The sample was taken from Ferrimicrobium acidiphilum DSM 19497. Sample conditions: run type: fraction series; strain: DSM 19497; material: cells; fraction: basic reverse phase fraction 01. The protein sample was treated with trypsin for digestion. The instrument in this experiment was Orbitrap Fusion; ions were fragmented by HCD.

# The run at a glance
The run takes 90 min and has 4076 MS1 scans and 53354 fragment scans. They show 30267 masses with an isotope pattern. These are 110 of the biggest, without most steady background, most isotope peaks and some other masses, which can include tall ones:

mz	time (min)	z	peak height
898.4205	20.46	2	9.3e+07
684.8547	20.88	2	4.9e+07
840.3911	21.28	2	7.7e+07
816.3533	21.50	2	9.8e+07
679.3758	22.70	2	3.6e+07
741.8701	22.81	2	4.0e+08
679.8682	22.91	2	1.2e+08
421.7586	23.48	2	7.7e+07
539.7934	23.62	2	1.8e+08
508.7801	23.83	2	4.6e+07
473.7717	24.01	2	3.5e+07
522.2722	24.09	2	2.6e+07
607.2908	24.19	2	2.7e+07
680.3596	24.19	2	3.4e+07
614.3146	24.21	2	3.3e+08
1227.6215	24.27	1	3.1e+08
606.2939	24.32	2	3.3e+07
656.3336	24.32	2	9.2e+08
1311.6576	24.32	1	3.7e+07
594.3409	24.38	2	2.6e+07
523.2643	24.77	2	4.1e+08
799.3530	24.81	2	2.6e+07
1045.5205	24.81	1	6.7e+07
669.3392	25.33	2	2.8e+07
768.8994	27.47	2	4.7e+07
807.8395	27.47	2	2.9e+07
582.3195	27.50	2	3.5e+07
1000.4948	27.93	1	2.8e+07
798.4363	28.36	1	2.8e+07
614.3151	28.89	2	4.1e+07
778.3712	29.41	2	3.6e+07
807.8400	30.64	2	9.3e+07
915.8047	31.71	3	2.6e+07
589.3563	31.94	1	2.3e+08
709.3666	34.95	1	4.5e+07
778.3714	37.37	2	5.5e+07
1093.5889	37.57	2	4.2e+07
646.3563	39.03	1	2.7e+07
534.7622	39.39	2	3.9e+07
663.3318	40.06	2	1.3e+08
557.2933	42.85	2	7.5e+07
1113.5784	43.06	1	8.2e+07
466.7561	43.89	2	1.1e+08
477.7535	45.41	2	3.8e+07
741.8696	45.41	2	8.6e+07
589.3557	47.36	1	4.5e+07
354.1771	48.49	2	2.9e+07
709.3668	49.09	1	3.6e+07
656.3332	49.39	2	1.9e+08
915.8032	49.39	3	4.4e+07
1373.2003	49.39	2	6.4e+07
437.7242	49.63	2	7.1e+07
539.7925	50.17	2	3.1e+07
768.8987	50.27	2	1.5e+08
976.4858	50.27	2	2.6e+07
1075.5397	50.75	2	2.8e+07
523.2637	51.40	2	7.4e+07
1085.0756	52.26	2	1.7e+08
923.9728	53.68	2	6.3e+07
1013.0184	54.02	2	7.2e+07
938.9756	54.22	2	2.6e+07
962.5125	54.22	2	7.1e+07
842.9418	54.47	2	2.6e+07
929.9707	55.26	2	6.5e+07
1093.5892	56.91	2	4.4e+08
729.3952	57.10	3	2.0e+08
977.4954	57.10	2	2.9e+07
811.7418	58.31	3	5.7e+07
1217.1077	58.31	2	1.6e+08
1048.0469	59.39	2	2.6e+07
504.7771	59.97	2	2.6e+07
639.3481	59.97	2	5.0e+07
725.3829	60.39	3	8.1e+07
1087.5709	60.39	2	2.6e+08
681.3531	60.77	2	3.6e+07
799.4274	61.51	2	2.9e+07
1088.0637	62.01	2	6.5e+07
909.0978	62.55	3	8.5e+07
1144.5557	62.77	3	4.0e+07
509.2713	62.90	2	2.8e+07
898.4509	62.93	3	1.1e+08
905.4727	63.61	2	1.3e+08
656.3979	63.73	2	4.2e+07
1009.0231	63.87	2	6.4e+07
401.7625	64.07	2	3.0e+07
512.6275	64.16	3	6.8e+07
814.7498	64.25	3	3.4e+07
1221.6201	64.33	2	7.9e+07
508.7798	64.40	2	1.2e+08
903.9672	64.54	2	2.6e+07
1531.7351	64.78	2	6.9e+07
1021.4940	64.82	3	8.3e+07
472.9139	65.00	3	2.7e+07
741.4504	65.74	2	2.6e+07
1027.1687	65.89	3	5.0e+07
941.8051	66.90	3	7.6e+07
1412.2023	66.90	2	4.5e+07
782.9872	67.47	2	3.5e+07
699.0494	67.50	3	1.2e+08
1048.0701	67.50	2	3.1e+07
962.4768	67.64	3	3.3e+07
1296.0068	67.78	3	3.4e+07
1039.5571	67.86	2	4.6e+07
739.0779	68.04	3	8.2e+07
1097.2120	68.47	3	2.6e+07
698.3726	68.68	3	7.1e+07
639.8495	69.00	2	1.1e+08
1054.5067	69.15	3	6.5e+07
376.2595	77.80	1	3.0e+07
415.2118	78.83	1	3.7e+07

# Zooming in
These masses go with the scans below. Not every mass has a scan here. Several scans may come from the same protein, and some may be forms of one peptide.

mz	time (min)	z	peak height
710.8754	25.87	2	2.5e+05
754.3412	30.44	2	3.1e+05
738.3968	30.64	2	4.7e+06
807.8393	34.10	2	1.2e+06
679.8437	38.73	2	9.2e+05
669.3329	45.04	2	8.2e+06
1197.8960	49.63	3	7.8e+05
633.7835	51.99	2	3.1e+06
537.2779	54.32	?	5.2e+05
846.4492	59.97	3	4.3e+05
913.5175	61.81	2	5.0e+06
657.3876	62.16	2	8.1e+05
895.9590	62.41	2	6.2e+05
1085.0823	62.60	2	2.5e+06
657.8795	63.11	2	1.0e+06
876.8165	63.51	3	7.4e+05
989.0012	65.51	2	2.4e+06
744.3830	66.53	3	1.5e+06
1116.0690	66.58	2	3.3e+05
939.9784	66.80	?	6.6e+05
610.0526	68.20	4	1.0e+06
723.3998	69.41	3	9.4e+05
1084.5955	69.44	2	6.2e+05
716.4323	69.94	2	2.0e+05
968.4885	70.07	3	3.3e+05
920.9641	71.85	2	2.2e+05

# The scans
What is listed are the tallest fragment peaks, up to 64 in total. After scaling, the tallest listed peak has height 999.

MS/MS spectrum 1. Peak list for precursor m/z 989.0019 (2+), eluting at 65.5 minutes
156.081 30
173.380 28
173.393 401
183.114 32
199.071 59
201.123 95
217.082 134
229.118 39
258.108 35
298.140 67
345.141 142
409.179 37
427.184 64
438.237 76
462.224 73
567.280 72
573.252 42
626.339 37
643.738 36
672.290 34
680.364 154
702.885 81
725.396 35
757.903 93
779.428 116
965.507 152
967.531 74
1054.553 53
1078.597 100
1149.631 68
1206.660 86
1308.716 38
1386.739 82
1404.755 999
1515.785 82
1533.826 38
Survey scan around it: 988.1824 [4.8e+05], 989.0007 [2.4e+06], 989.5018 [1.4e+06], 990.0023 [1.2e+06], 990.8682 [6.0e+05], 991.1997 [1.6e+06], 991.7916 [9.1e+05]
Sequences that fit:
1) EVSEQPTGALWVLESFGK (prob. 99%)
Protein: Alanine--tRNA ligase (alaS, A0A0D8FXD1)
Annotated peaks: {"y13": 1404.755, "y6": 680.364, "y8": 965.507, "internal-SEQ": 345.141, "internal-SE": 217.082, "y7": 779.428, "y9": 1078.597, "a2": 201.123, "y14-18(2+)": 757.903, "y11": 1206.660, "y13-18": 1386.739, "y14-17": 1515.785, "y13(2+)": 702.885, "y4": 438.237, "y5": 567.280, "y10": 1149.631, "b3-18": 298.140, "b4-18": 427.184, "internal-SE-18": 199.071, "b5": 573.252, "b2": 229.118, "internal-EQ": 258.108}

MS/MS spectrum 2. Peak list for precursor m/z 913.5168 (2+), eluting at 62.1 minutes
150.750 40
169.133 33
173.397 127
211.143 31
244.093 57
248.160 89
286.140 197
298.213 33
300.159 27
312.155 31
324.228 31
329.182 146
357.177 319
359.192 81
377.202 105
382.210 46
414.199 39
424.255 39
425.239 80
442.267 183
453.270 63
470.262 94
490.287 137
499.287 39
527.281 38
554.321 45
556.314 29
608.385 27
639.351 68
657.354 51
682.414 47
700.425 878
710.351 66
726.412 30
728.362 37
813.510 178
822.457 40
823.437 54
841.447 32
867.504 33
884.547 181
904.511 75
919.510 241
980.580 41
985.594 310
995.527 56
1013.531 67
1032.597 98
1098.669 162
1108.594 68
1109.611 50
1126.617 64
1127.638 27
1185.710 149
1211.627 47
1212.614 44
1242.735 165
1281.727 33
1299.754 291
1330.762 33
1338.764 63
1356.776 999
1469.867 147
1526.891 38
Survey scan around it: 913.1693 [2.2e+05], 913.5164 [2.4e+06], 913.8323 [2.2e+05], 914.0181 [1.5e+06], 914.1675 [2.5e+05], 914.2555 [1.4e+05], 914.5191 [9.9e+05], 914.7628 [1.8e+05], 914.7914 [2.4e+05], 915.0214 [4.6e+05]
Sequences that fit:
1) LGDALGGGSLTALPIIETK (prob. 99%)
Protein: ATP synthase subunit alpha (atpA, A0A0D8FX63)
Annotated peaks: {"y14": 1356.776, "y6": 700.425, "b4": 357.177, "y9": 985.594, "y13": 1299.754, "b3": 286.140, "a5": 442.267, "y8": 884.547, "y7": 813.510, "y12": 1242.735, "y10": 1098.669, "y11": 1185.710, "y15": 1469.867, "a4": 329.182, "y4": 490.287, "y3": 377.202, "b5": 470.262, "y2": 248.160, "y3-18": 359.192, "parent-18(2+)": 904.511, "b13-18": 1108.594, "b12": 1013.531, "b9-18": 710.351, "b13": 1126.617, "y14-18": 1338.764, "internal-PIIE": 453.270, "internal-GDA": 244.093, "b12-18": 995.527, "b10-18": 823.437, "y6-18": 682.414, "internal-PIIET": 554.321, "a6": 499.287, "b6": 527.281, "b9": 728.362, "y13-18": 1281.727, "b10": 841.447, "internal-LPI": 324.228, "internal-LP": 211.143}

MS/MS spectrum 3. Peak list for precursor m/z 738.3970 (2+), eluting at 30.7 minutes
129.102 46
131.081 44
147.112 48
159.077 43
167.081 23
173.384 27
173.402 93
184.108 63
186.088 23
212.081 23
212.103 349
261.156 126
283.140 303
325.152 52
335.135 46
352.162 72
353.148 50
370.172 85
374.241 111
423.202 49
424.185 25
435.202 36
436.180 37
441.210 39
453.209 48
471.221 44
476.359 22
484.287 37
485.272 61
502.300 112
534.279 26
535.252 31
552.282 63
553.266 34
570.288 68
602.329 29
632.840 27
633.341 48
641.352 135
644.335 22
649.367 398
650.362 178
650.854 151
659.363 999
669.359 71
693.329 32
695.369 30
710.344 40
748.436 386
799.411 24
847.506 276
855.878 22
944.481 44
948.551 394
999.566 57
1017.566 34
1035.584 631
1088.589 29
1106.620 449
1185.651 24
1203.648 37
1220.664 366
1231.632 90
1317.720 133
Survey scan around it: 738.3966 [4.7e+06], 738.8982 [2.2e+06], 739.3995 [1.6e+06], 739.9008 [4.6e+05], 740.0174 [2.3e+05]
Sequences that fit: unidentified

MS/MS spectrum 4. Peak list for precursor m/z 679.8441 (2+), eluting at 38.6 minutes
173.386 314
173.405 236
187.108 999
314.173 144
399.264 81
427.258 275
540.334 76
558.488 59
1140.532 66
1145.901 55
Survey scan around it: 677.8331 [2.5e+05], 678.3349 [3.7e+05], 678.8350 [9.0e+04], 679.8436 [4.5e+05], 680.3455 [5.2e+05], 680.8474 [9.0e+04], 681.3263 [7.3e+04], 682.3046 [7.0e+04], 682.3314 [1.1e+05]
Sequences that fit:
1) LAELIGQSGSSEPA (prob. 90%)
Protein: Carbon monoxide dehydrogenase subunit G (CoxG) (FEAC_06330, A0A0D8FX17)
Annotated peaks: {"y2": 187.108, "b4": 427.258, "b3": 314.173, "b5": 540.334}

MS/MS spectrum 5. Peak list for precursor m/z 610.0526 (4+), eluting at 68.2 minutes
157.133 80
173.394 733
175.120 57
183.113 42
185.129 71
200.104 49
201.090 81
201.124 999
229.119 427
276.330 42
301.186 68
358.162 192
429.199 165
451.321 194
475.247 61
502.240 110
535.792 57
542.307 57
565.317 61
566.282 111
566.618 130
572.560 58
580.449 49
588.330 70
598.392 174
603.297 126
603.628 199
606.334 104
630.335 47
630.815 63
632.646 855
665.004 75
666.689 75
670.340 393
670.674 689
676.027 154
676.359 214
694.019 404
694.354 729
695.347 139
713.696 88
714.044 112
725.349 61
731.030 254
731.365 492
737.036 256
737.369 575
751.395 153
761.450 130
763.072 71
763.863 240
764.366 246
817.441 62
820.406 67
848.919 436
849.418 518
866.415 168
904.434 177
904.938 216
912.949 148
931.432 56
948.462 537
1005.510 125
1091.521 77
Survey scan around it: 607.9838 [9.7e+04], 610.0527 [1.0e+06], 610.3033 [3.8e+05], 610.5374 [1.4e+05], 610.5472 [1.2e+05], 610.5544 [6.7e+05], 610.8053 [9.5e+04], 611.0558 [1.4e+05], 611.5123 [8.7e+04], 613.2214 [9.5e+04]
Sequences that fit:
1) DLEAIAQGLHEAVSHDYLHYR (prob. 99%)
Protein: Tyrosine phenol-lyase (tpl, A0A0D8FQH8)
Annotated peaks: {"a2": 201.124, "y16(3+)": 632.646, "y18(3+) 13C": 694.354, "y17(3+) 13C": 670.674, "y19(3+) 13C": 737.369, "y16(2+)": 948.462, "y14(2+) 13C": 849.418, "y14(2+)": 848.919, "b2": 229.119, "y18(3+)": 694.019, "y17(3+)": 670.340, "y19(3+)": 737.036, "y12(2+) 13C": 764.366, "y12(2+)": 763.863, "y15-17(2+) 13C": 904.938, "b3": 358.162, "y15-17(2+)": 904.434, "y6": 866.415, "b4": 429.199, "y5": 751.395, "y15(2+)": 912.949, "y14(3+) 13C": 566.618, "y14(3+)": 566.282, "y7(2+)": 502.240, "internal-EA": 201.090, "internal-AI-28": 157.133, "internal-AI": 185.129, "y4": 588.330, "y13(2+)": 820.406, "y10(2+)": 630.815, "y3": 475.247, "y1": 175.120, "internal-AQ": 200.104}

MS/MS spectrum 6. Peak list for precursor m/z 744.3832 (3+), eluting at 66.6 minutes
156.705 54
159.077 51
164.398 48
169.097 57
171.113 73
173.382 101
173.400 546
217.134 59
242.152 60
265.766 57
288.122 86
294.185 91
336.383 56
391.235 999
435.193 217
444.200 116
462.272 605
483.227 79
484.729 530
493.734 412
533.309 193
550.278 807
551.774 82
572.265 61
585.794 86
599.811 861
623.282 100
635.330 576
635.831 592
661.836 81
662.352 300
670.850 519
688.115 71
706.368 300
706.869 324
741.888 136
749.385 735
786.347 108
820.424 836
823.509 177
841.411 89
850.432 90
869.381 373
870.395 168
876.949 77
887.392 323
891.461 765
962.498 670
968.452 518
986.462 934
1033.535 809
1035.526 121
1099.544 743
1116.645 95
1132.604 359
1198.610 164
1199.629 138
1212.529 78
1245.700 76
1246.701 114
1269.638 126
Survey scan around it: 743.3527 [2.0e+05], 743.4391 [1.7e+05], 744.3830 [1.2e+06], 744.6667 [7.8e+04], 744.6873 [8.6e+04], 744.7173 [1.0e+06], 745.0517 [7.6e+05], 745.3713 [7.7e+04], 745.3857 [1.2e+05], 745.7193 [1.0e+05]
Sequences that fit:
1) DHGALEYTVIVAAAASEAAPFK (prob. 99%)
Protein: ATP synthase subunit alpha (atpA, A0A0D8FX63)
Annotated peaks: {"y3": 391.235, "b9": 986.462, "b11(2+)": 599.811, "y8": 820.424, "y11": 1033.535, "b10(2+)": 550.278, "y9": 891.461, "b10": 1099.544, "y7": 749.385, "y10": 962.498, "y4": 462.272, "b12(2+) 13C": 635.831, "b12(2+)": 635.330, "b9-18(2+)": 484.729, "b13(2+)": 670.850, "b9-18": 968.452, "b9(2+)": 493.734, "b8-18": 869.381, "y12": 1132.604, "b14(2+) 13C": 706.869, "b8": 887.392, "b14(2+)": 706.368, "y6": 662.352, "b8-18(2+)": 435.193, "y5": 533.309, "b11": 1198.610, "b15(2+)": 741.888, "b8(2+)": 444.200, "y13 13C": 1246.701, "b7": 786.347, "b6": 623.282, "y2": 294.185, "internal-ASE": 288.122, "b13-18(2+)": 661.836, "y13": 1245.700, "internal-VA": 171.113, "internal-GAL": 242.152, "internal-AP": 169.097, "internal-AS": 159.077}

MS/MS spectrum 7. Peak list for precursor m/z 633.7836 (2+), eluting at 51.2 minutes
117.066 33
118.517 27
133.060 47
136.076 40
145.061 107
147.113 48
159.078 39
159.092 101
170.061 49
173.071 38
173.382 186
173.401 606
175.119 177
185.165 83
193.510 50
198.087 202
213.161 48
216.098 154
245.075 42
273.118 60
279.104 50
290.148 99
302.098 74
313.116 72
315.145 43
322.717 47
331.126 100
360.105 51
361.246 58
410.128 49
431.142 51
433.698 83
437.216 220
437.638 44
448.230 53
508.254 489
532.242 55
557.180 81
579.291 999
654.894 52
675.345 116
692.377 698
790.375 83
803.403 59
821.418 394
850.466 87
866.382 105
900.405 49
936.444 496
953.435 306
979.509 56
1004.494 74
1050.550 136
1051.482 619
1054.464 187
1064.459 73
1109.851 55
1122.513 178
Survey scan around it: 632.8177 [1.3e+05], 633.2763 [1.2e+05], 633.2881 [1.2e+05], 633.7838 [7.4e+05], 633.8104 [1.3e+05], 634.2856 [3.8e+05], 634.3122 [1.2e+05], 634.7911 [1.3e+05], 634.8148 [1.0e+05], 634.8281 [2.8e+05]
Sequences that fit:
1) GSADDELAAFDR (prob. 99%)
Protein: Ribosome hibernation promoting factor (hpf, A0A0D8FUW9)
Annotated peaks: {"y5": 579.291, "y6": 692.377, "y9": 1051.482, "y8": 936.444, "y4": 508.254, "y7": 821.418, "y3": 437.216, "b3-18": 198.087, "y10": 1122.513, "y1": 175.119, "b3": 216.098, "y6-17": 675.345, "b2": 145.061, "b4": 331.126, "y2": 290.148, "b6-18": 557.180, "internal-ADD": 302.098, "b4-18": 313.116, "y2-17": 273.118, "y7-18": 803.403, "internal-DDE": 360.105, "internal-ADDE": 431.142, "internal-SA": 159.078, "a2": 117.066}

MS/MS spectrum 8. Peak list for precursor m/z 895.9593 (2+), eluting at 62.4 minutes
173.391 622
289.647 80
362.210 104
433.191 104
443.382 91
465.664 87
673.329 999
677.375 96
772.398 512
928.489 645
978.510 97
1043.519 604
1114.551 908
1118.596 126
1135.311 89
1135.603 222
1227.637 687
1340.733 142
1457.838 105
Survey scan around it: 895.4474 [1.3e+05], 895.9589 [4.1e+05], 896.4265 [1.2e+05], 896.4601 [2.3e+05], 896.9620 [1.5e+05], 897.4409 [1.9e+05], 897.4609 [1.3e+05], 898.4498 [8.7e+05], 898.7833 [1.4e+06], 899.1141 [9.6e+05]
Sequences that fit:
1) AMTFLLADGVVPTNEGR (prob. 90%)
Protein: Alanine--tRNA ligase (alaS, A0A0D8FXD1)
Annotated peaks: {"y6": 673.329, "y11": 1114.551, "y12": 1227.637, "y9": 928.489, "y10": 1043.519, "y7": 772.398, "y13": 1340.733, "b11": 1118.596, "b4-18": 433.191, "internal-TFL": 362.210, "b6": 677.375}

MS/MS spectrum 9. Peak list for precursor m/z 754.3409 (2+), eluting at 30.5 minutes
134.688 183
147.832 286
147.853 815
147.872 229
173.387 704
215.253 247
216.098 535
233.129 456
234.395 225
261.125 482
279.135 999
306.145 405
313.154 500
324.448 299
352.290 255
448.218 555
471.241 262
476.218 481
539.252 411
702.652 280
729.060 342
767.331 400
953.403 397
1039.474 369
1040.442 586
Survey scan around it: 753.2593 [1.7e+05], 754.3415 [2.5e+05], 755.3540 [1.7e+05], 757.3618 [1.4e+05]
Sequences that fit: none found

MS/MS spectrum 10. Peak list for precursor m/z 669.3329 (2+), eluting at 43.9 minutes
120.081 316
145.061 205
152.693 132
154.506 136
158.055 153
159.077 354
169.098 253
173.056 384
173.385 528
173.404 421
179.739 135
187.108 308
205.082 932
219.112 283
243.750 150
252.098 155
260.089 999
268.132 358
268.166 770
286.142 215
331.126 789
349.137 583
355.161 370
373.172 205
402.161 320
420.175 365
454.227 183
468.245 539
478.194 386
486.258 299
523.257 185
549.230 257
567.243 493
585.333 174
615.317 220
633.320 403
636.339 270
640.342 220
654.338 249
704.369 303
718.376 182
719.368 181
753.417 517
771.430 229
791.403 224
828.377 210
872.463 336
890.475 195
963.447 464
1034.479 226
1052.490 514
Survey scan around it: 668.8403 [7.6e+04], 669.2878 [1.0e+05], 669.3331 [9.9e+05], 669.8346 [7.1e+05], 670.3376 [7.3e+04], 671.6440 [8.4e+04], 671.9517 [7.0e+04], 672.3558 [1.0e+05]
Sequences that fit: no reliable match

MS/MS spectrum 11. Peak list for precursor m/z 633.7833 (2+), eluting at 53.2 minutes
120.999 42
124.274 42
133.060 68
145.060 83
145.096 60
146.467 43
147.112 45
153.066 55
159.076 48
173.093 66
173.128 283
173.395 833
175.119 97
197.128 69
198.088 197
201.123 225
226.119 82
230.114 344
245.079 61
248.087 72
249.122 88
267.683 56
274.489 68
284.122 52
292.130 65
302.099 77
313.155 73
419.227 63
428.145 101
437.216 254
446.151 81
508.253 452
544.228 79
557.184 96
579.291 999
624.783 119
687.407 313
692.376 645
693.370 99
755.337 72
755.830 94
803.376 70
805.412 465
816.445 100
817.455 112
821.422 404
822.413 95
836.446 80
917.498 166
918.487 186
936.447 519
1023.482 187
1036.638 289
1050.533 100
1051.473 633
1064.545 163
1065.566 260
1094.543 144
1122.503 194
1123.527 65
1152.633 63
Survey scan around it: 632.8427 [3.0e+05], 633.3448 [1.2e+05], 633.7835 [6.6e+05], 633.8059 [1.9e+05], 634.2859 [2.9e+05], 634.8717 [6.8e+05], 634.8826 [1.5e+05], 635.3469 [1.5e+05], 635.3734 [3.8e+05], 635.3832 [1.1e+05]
The same precursor as scan 7, but 2 min later. Recurring here: scan 7's y3, y4, y5, y6, y7, y8, y9 and y10.
Sequences that fit:
1) GSADDELAAFDR (prob. 99%)
Protein: Ribosome hibernation promoting factor (hpf, A0A0D8FUW9)
Annotated peaks: {"y5": 579.291, "y6": 692.376, "y9": 1051.473, "y8": 936.447, "y4": 508.253, "y7": 821.422, "y3": 437.216, "b3-18": 198.088, "y10": 1122.503, "parent-18(2+)": 624.783, "b5-18": 428.145, "y1": 175.119, "b6-18": 557.184, "b2": 145.060, "b5": 446.151, "internal-ADD": 302.099, "internal-DE": 245.079, "internal-SA": 159.076}

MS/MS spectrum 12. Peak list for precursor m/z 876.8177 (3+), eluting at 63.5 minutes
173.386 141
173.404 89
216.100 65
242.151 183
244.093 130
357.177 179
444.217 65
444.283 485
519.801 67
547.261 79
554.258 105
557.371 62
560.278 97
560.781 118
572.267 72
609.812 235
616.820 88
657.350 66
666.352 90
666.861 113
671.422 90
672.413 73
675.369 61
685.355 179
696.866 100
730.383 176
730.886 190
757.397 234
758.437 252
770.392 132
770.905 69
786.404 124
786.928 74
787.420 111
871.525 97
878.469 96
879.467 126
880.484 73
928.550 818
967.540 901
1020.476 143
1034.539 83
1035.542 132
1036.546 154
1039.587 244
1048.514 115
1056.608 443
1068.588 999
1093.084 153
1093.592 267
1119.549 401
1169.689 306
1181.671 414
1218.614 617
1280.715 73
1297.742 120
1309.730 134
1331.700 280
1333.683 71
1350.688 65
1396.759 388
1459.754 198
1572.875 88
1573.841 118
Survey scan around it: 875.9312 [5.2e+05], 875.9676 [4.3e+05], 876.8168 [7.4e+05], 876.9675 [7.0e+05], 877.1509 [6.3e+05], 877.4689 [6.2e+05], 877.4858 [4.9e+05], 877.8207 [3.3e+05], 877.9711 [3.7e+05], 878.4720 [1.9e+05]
Sequences that fit:
1) VVGTDPNHDIAVLQIQGLSNLPTVK (prob. 99%)
Protein: Putative serine protease HtrA (htrA, A0A0D8FYJ5)
Annotated peaks: {"y9": 928.550, "b12": 1218.614, "y4": 444.283, "y10": 1056.608, "b11": 1119.549, "y11": 1169.689, "b13": 1331.700, "b21(2+) 13C": 1093.592, "y7": 758.437, "y10-17": 1039.587, "b12(2+)": 609.812, "b14": 1459.754, "b14(2+) 13C": 730.886, "internal-LQ": 242.151, "b14(2+)": 730.383, "b20(2+)": 1036.546, "b21(2+)": 1093.084, "b17(2+)": 879.467, "y12": 1297.742, "b11(2+) 13C": 560.781, "b10": 1048.514, "y8": 871.525, "b11(2+)": 560.278, "b13(2+)": 666.352, "b15(2+)": 786.928, "y12-17": 1280.715, "y10-18(2+)": 519.801, "b13-18(2+)": 657.350, "y5": 557.371}

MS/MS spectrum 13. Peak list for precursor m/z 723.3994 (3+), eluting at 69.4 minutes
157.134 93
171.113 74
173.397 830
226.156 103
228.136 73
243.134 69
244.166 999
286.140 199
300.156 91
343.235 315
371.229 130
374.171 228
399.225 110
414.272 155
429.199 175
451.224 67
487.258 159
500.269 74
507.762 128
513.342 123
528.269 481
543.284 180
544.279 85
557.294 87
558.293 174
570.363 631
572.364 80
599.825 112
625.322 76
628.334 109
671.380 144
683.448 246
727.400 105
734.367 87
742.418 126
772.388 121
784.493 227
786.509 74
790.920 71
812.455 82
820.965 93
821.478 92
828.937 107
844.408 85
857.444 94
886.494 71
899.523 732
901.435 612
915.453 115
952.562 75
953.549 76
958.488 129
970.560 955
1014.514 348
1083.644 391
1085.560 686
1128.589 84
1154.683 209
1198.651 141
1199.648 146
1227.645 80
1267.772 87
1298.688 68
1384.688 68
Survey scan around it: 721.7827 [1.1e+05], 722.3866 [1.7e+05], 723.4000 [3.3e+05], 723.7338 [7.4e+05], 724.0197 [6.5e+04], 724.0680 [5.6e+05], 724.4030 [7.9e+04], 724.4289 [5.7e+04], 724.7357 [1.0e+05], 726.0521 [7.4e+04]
Sequences that fit:
1) VADLEPFEIAIADTIGVAVPK (prob. 99%)
Protein: Hydroxymethylglutaryl-CoA lyase YngG (yngG2, A0A0D8FUS3)
Annotated peaks: {"y2": 244.166, "y10": 970.560, "y9": 899.523, "b10": 1085.560, "y6": 570.363, "b8": 901.435, "b5": 528.269, "y11": 1083.644, "b9": 1014.514, "y3": 343.235, "y7": 683.448, "internal-EPF": 374.171, "y8": 784.493, "y12": 1154.683, "b3": 286.140, "internal-ADLE": 429.199, "internal-PFEIA": 558.293, "internal-LEPF": 487.258, "y4": 414.272, "internal-PFEIAI": 671.380, "a4": 371.229, "y5": 513.342, "b7": 772.388, "b4": 399.225, "y2-18": 226.156, "y16(2+)": 820.965, "internal-ADL": 300.156, "y13": 1267.772, "y16-17(2+)": 812.455, "b6": 625.322, "a5": 500.269, "b2": 171.113, "internal-GVA": 228.136, "internal-LE": 243.134}

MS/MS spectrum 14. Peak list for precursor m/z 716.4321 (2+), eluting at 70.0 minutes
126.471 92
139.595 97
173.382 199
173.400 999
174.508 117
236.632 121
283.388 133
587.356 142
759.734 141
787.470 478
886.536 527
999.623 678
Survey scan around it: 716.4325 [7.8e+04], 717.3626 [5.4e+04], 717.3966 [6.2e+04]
Sequences that fit:
1) YGLVLVSIADLIR (prob. 90%)
Protein: Riboflavin biosynthesis protein RibBA (ribBA, A0A0D8FSS6)
Annotated peaks: {"y9": 999.623, "y8": 886.536, "y7": 787.470, "y5": 587.356}

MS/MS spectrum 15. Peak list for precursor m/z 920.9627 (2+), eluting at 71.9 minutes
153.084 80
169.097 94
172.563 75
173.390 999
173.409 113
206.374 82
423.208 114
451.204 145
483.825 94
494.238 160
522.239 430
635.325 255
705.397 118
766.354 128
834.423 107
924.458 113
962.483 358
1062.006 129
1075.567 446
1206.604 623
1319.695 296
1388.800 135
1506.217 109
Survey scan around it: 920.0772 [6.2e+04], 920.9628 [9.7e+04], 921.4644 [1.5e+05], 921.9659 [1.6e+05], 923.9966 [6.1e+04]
Sequences that fit:
1) C[Pyro-carbamidomethyl]PLPALMIEELTSIDR (prob. 35%)
Protein: Adenylosuccinate lyase (purB, A0A0D8FWF8), if the peptide is right
Annotated peaks: {"y10": 1206.604, "y9": 1075.567, "b5": 522.239, "y8": 962.483, "y11": 1319.695, "b6": 635.325, "b4": 451.204, "a4": 423.208, "internal-PA": 169.097}

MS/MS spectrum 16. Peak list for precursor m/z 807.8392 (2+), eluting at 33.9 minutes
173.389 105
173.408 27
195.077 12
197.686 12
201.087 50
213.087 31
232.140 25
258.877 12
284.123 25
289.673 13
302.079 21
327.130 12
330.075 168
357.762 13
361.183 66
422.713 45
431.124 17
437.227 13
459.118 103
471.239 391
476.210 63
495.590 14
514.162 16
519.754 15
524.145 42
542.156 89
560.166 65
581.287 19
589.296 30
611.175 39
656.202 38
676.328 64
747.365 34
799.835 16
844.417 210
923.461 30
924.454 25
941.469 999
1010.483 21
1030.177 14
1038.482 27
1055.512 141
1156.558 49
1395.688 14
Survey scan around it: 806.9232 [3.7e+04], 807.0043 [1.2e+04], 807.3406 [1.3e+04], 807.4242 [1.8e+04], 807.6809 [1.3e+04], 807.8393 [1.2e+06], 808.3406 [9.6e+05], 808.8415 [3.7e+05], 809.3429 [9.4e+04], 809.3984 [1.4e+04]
Sequences that fit: no confident match

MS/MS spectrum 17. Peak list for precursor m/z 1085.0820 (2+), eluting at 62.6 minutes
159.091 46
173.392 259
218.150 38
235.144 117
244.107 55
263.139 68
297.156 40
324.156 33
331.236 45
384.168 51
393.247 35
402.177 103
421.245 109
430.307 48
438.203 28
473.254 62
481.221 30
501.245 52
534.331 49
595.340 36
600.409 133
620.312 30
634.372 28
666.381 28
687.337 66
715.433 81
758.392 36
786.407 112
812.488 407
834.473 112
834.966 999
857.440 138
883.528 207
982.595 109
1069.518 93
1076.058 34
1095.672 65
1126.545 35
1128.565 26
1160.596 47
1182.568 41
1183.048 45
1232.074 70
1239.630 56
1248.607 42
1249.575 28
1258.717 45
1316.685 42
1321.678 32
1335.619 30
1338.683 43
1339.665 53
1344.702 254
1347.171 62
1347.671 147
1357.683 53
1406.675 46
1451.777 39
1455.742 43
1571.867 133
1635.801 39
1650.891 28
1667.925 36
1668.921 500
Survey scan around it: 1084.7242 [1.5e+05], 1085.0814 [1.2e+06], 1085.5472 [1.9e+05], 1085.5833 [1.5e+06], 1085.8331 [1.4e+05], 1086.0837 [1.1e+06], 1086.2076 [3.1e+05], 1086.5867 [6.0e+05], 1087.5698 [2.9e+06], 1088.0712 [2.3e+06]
Sequences that fit:
1) WGVSAPPESYLVAPN[Deamidated]GIVLAK (prob. 99%)
Protein: Thiol:disulfide interchange protein CycY (cycY, A0A0D8FTV3)
Annotated peaks: {"y16(2+)": 834.966, "y16": 1668.921, "y8": 812.488, "y9": 883.528, "y15": 1571.867, "y6": 600.409, "y10": 982.595, "y7": 715.433, "internal-PPESYL": 687.337, "y11": 1095.672, "a5": 473.254, "b2": 244.107, "b13-18": 1339.665, "b13": 1357.683, "b5": 501.245, "y4": 430.307, "immonium W": 159.091, "y3": 331.236, "y2": 218.150, "internal-PPE": 324.156, "y16-18": 1650.891}

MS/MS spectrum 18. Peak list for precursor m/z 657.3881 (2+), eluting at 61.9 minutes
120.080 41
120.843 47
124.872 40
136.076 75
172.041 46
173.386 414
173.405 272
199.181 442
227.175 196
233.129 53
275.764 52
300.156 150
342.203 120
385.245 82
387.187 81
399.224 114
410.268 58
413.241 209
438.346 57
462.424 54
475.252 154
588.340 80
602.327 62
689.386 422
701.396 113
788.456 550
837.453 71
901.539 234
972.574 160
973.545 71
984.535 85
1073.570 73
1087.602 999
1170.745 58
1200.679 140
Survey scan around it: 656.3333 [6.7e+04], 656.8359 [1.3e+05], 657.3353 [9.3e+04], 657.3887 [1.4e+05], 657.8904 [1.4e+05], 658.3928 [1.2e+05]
Sequences that fit:
1) IIDALVTLAQEK (prob. 99%)
Protein: Thiol:disulfide interchange protein CycY (cycY, A0A0D8FTV3)
Annotated peaks: {"y10": 1087.602, "y7": 788.456, "a2": 199.181, "y6": 689.386, "y8": 901.539, "b4": 413.241, "b2": 227.175, "y9": 972.574, "y4": 475.252, "internal-IDA": 300.156, "y11": 1200.679, "b3": 342.203, "internal-DALV": 399.224, "a4": 385.245, "y3-17": 387.187, "y5": 588.340}

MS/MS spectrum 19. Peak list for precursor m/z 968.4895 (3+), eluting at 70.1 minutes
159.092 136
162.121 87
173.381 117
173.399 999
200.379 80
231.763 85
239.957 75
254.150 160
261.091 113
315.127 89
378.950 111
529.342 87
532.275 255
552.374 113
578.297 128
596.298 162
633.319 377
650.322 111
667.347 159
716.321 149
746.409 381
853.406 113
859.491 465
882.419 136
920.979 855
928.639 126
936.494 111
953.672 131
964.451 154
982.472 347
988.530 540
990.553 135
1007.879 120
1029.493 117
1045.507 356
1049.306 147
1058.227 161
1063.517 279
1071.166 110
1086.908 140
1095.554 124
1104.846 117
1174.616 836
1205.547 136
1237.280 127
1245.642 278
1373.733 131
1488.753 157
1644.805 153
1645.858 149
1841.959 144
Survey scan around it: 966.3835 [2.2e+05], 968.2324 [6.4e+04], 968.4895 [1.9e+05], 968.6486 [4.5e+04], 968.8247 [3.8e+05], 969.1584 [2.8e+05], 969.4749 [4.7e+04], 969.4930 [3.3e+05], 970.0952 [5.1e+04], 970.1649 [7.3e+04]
Sequences that fit:
1) MEIVNEFTVPVGVDQAWEILTDLER (prob. 99%)
Protein: Carbon monoxide dehydrogenase subunit G (CoxG) (FEAC_06330, A0A0D8FX17)
Annotated peaks: {"y16(2+)": 920.979, "y9": 1174.616, "y8": 988.530, "y7": 859.491, "y6": 746.409, "y5": 633.319, "b9-18": 1045.507, "b9": 1063.517, "y10": 1245.642, "y4": 532.275, "internal-PVG": 254.150, "y12": 1488.753, "b8": 964.451, "y14": 1644.805, "b6": 716.321, "immonium W": 159.092, "y11": 1373.733, "b2": 261.091}

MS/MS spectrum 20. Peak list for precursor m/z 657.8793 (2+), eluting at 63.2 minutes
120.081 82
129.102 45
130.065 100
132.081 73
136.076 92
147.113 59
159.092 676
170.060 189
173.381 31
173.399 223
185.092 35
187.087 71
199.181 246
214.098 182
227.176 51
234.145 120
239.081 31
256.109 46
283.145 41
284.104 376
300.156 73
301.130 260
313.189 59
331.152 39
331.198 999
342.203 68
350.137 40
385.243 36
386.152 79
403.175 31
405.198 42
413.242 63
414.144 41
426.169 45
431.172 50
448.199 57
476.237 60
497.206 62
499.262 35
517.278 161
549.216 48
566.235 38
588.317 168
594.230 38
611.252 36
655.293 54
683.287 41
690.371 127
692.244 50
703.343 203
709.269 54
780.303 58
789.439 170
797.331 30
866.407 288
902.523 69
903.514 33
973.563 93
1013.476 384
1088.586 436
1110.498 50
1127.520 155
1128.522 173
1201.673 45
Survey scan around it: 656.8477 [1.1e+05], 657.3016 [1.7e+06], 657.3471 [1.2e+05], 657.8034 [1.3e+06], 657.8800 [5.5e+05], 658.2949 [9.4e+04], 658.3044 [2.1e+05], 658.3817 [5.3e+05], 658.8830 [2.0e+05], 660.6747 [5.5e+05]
Against scan 18, the neutral mass is about 0.98 Da heavier. Recurring here: scan 18's b2, b3 and b4. Moved by the same mass: that scan's y4 to 476.237, y6 to 690.371, y7 to 789.439, y8 to 902.523, y9 to 973.563.
Sequences that fit:
1) IIDALVTLAQ[Deamidated]EK (prob. 95%)
Protein: Thiol:disulfide interchange protein CycY (cycY, A0A0D8FTV3)
Annotated peaks: {"y10": 1088.586, "a2": 199.181, "y7": 789.439, "y6": 690.371, "y9": 973.563, "y8": 902.523, "b3": 342.203, "b4": 413.242, "y4": 476.237, "y1": 147.113, "b2": 227.176, "y11": 1201.673, "y1-18": 129.102, "y3": 405.198}

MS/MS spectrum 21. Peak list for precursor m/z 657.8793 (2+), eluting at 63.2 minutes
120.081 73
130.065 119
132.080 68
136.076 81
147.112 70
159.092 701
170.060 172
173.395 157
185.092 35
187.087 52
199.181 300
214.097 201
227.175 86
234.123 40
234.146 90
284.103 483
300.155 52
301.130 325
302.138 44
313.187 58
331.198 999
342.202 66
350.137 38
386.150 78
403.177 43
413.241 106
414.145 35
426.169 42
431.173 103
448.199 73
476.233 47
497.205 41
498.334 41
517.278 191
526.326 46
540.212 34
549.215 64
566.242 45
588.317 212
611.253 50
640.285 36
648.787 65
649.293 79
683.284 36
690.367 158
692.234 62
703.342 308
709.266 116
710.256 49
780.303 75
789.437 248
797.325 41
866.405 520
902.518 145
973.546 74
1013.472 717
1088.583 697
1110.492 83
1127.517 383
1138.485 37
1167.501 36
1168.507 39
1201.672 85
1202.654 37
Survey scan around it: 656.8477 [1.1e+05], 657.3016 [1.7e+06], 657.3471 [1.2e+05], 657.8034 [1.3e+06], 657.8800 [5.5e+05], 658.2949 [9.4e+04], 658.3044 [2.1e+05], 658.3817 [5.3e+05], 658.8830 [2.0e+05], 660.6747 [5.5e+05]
The same precursor as scan 20 and at about the same time. The peaks in common include that scan's y1, y4, y6, y7, y8, y9, y10 and y11.
Sequences that fit:
1) IIDALVTLAQ[Deamidated]EK (prob. 95%)
Protein: Thiol:disulfide interchange protein CycY (cycY, A0A0D8FTV3)
Annotated peaks: {"y10": 1088.583, "a2": 199.181, "y7": 789.437, "y6": 690.367, "y8": 902.518, "b4": 413.241, "b2": 227.175, "y11": 1201.672, "y9": 973.546, "y1": 147.112, "b3": 342.202, "internal-IDA": 300.155, "y4": 476.233, "b5": 526.326}

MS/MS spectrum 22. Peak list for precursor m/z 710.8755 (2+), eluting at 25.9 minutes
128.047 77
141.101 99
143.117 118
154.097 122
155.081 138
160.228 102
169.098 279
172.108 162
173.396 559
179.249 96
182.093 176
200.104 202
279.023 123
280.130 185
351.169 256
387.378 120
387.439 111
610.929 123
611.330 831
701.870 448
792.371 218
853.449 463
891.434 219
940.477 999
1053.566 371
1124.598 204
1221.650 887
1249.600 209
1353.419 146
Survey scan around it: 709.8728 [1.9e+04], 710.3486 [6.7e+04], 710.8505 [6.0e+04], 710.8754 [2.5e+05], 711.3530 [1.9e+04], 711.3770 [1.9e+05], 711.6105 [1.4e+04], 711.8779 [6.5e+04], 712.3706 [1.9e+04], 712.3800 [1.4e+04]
Sequences that fit:
1) QAPALSGQSLYSAK (prob. 90%)
Protein: Thiol:disulfide interchange protein CycY (cycY, A0A0D8FTV3)
Annotated peaks: {"y9": 940.477, "y12": 1221.650, "y12(2+)": 611.330, "y8": 853.449, "parent-18(2+)": 701.870, "y10": 1053.566, "internal-AP": 169.098, "b4-17": 351.169, "y11": 1124.598, "b2": 200.104, "b3-17": 280.130, "b2-18": 182.093, "a2": 172.108, "internal-AP-28": 141.101}

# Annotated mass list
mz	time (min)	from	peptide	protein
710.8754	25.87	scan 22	QAPALSGQSLYSAK	cycY
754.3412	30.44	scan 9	no label	-
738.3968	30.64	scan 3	no label	-
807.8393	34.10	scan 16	no label	-
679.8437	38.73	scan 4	LAELIGQSGSSEPA	Carbon monoxide dehydrogenase subunit G (CoxG) (A0A0D8FX17)
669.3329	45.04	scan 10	no label	-
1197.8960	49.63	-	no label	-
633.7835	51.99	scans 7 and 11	GSADDELAAFDR	hpf
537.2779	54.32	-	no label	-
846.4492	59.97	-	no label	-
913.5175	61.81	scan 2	LGDALGGGSLTALPIIETK	atpA
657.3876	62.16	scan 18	IIDALVTLAQEK	cycY
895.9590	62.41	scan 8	AMTFLLADGVVPTNEGR	alaS
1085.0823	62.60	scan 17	WGVSAPPESYLVAPN[Deamidated]GIVLAK	cycY
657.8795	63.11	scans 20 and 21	IIDALVTLAQ[Deamidated]EK	cycY
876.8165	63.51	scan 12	VVGTDPNHDIAVLQIQGLSNLPTVK	htrA
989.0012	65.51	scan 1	EVSEQPTGALWVLESFGK	alaS
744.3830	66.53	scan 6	DHGALEYTVIVAAAASEAAPFK	atpA
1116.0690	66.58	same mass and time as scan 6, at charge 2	DHGALEYTVIVAAAASEAAPFK	atpA
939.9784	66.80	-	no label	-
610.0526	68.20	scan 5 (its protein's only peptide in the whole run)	DLEAIAQGLHEAVSHDYLHYR	tpl (rests on one peptide)
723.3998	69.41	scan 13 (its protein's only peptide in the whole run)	VADLEPFEIAIADTIGVAVPK	yngG2 (rests on one peptide)
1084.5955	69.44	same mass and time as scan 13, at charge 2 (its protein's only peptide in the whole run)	VADLEPFEIAIADTIGVAVPK	yngG2 (rests on one peptide)
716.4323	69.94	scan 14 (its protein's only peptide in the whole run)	YGLVLVSIADLIR	ribBA (rests on one peptide)
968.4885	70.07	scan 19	MEIVNEFTVPVGVDQAWEILTDLER	Carbon monoxide dehydrogenase subunit G (CoxG) (A0A0D8FX17)
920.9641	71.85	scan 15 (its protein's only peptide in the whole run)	C[Pyro-carbamidomethyl]PLPALMIEELTSIDR (only a guess)	purB, if the peptide is right (rests on one peptide)

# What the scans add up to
- Scans 1 and 8: 2 peptides of Alanine--tRNA ligase (alaS, A0A0D8FXD1). These scans cover residues 280-296 and 432-449 of its 855 residues.
- Scans 2 and 6: 2 peptides of ATP synthase subunit alpha (atpA, A0A0D8FX63). These scans cover residues 218-239 and 308-326 of its 508 residues.
- Scans 4 and 19: 2 peptides of Carbon monoxide dehydrogenase subunit G (CoxG) (FEAC_06330, A0A0D8FX17). These scans cover residues 1-25 and 141-154 of its 214 residues.
- Scans 17, 18, 20, 21 and 22: 3 peptides of Thiol:disulfide interchange protein CycY (cycY, A0A0D8FTV3). These scans cover residues 51-64, 143-163 and 172-183 of its 185 residues.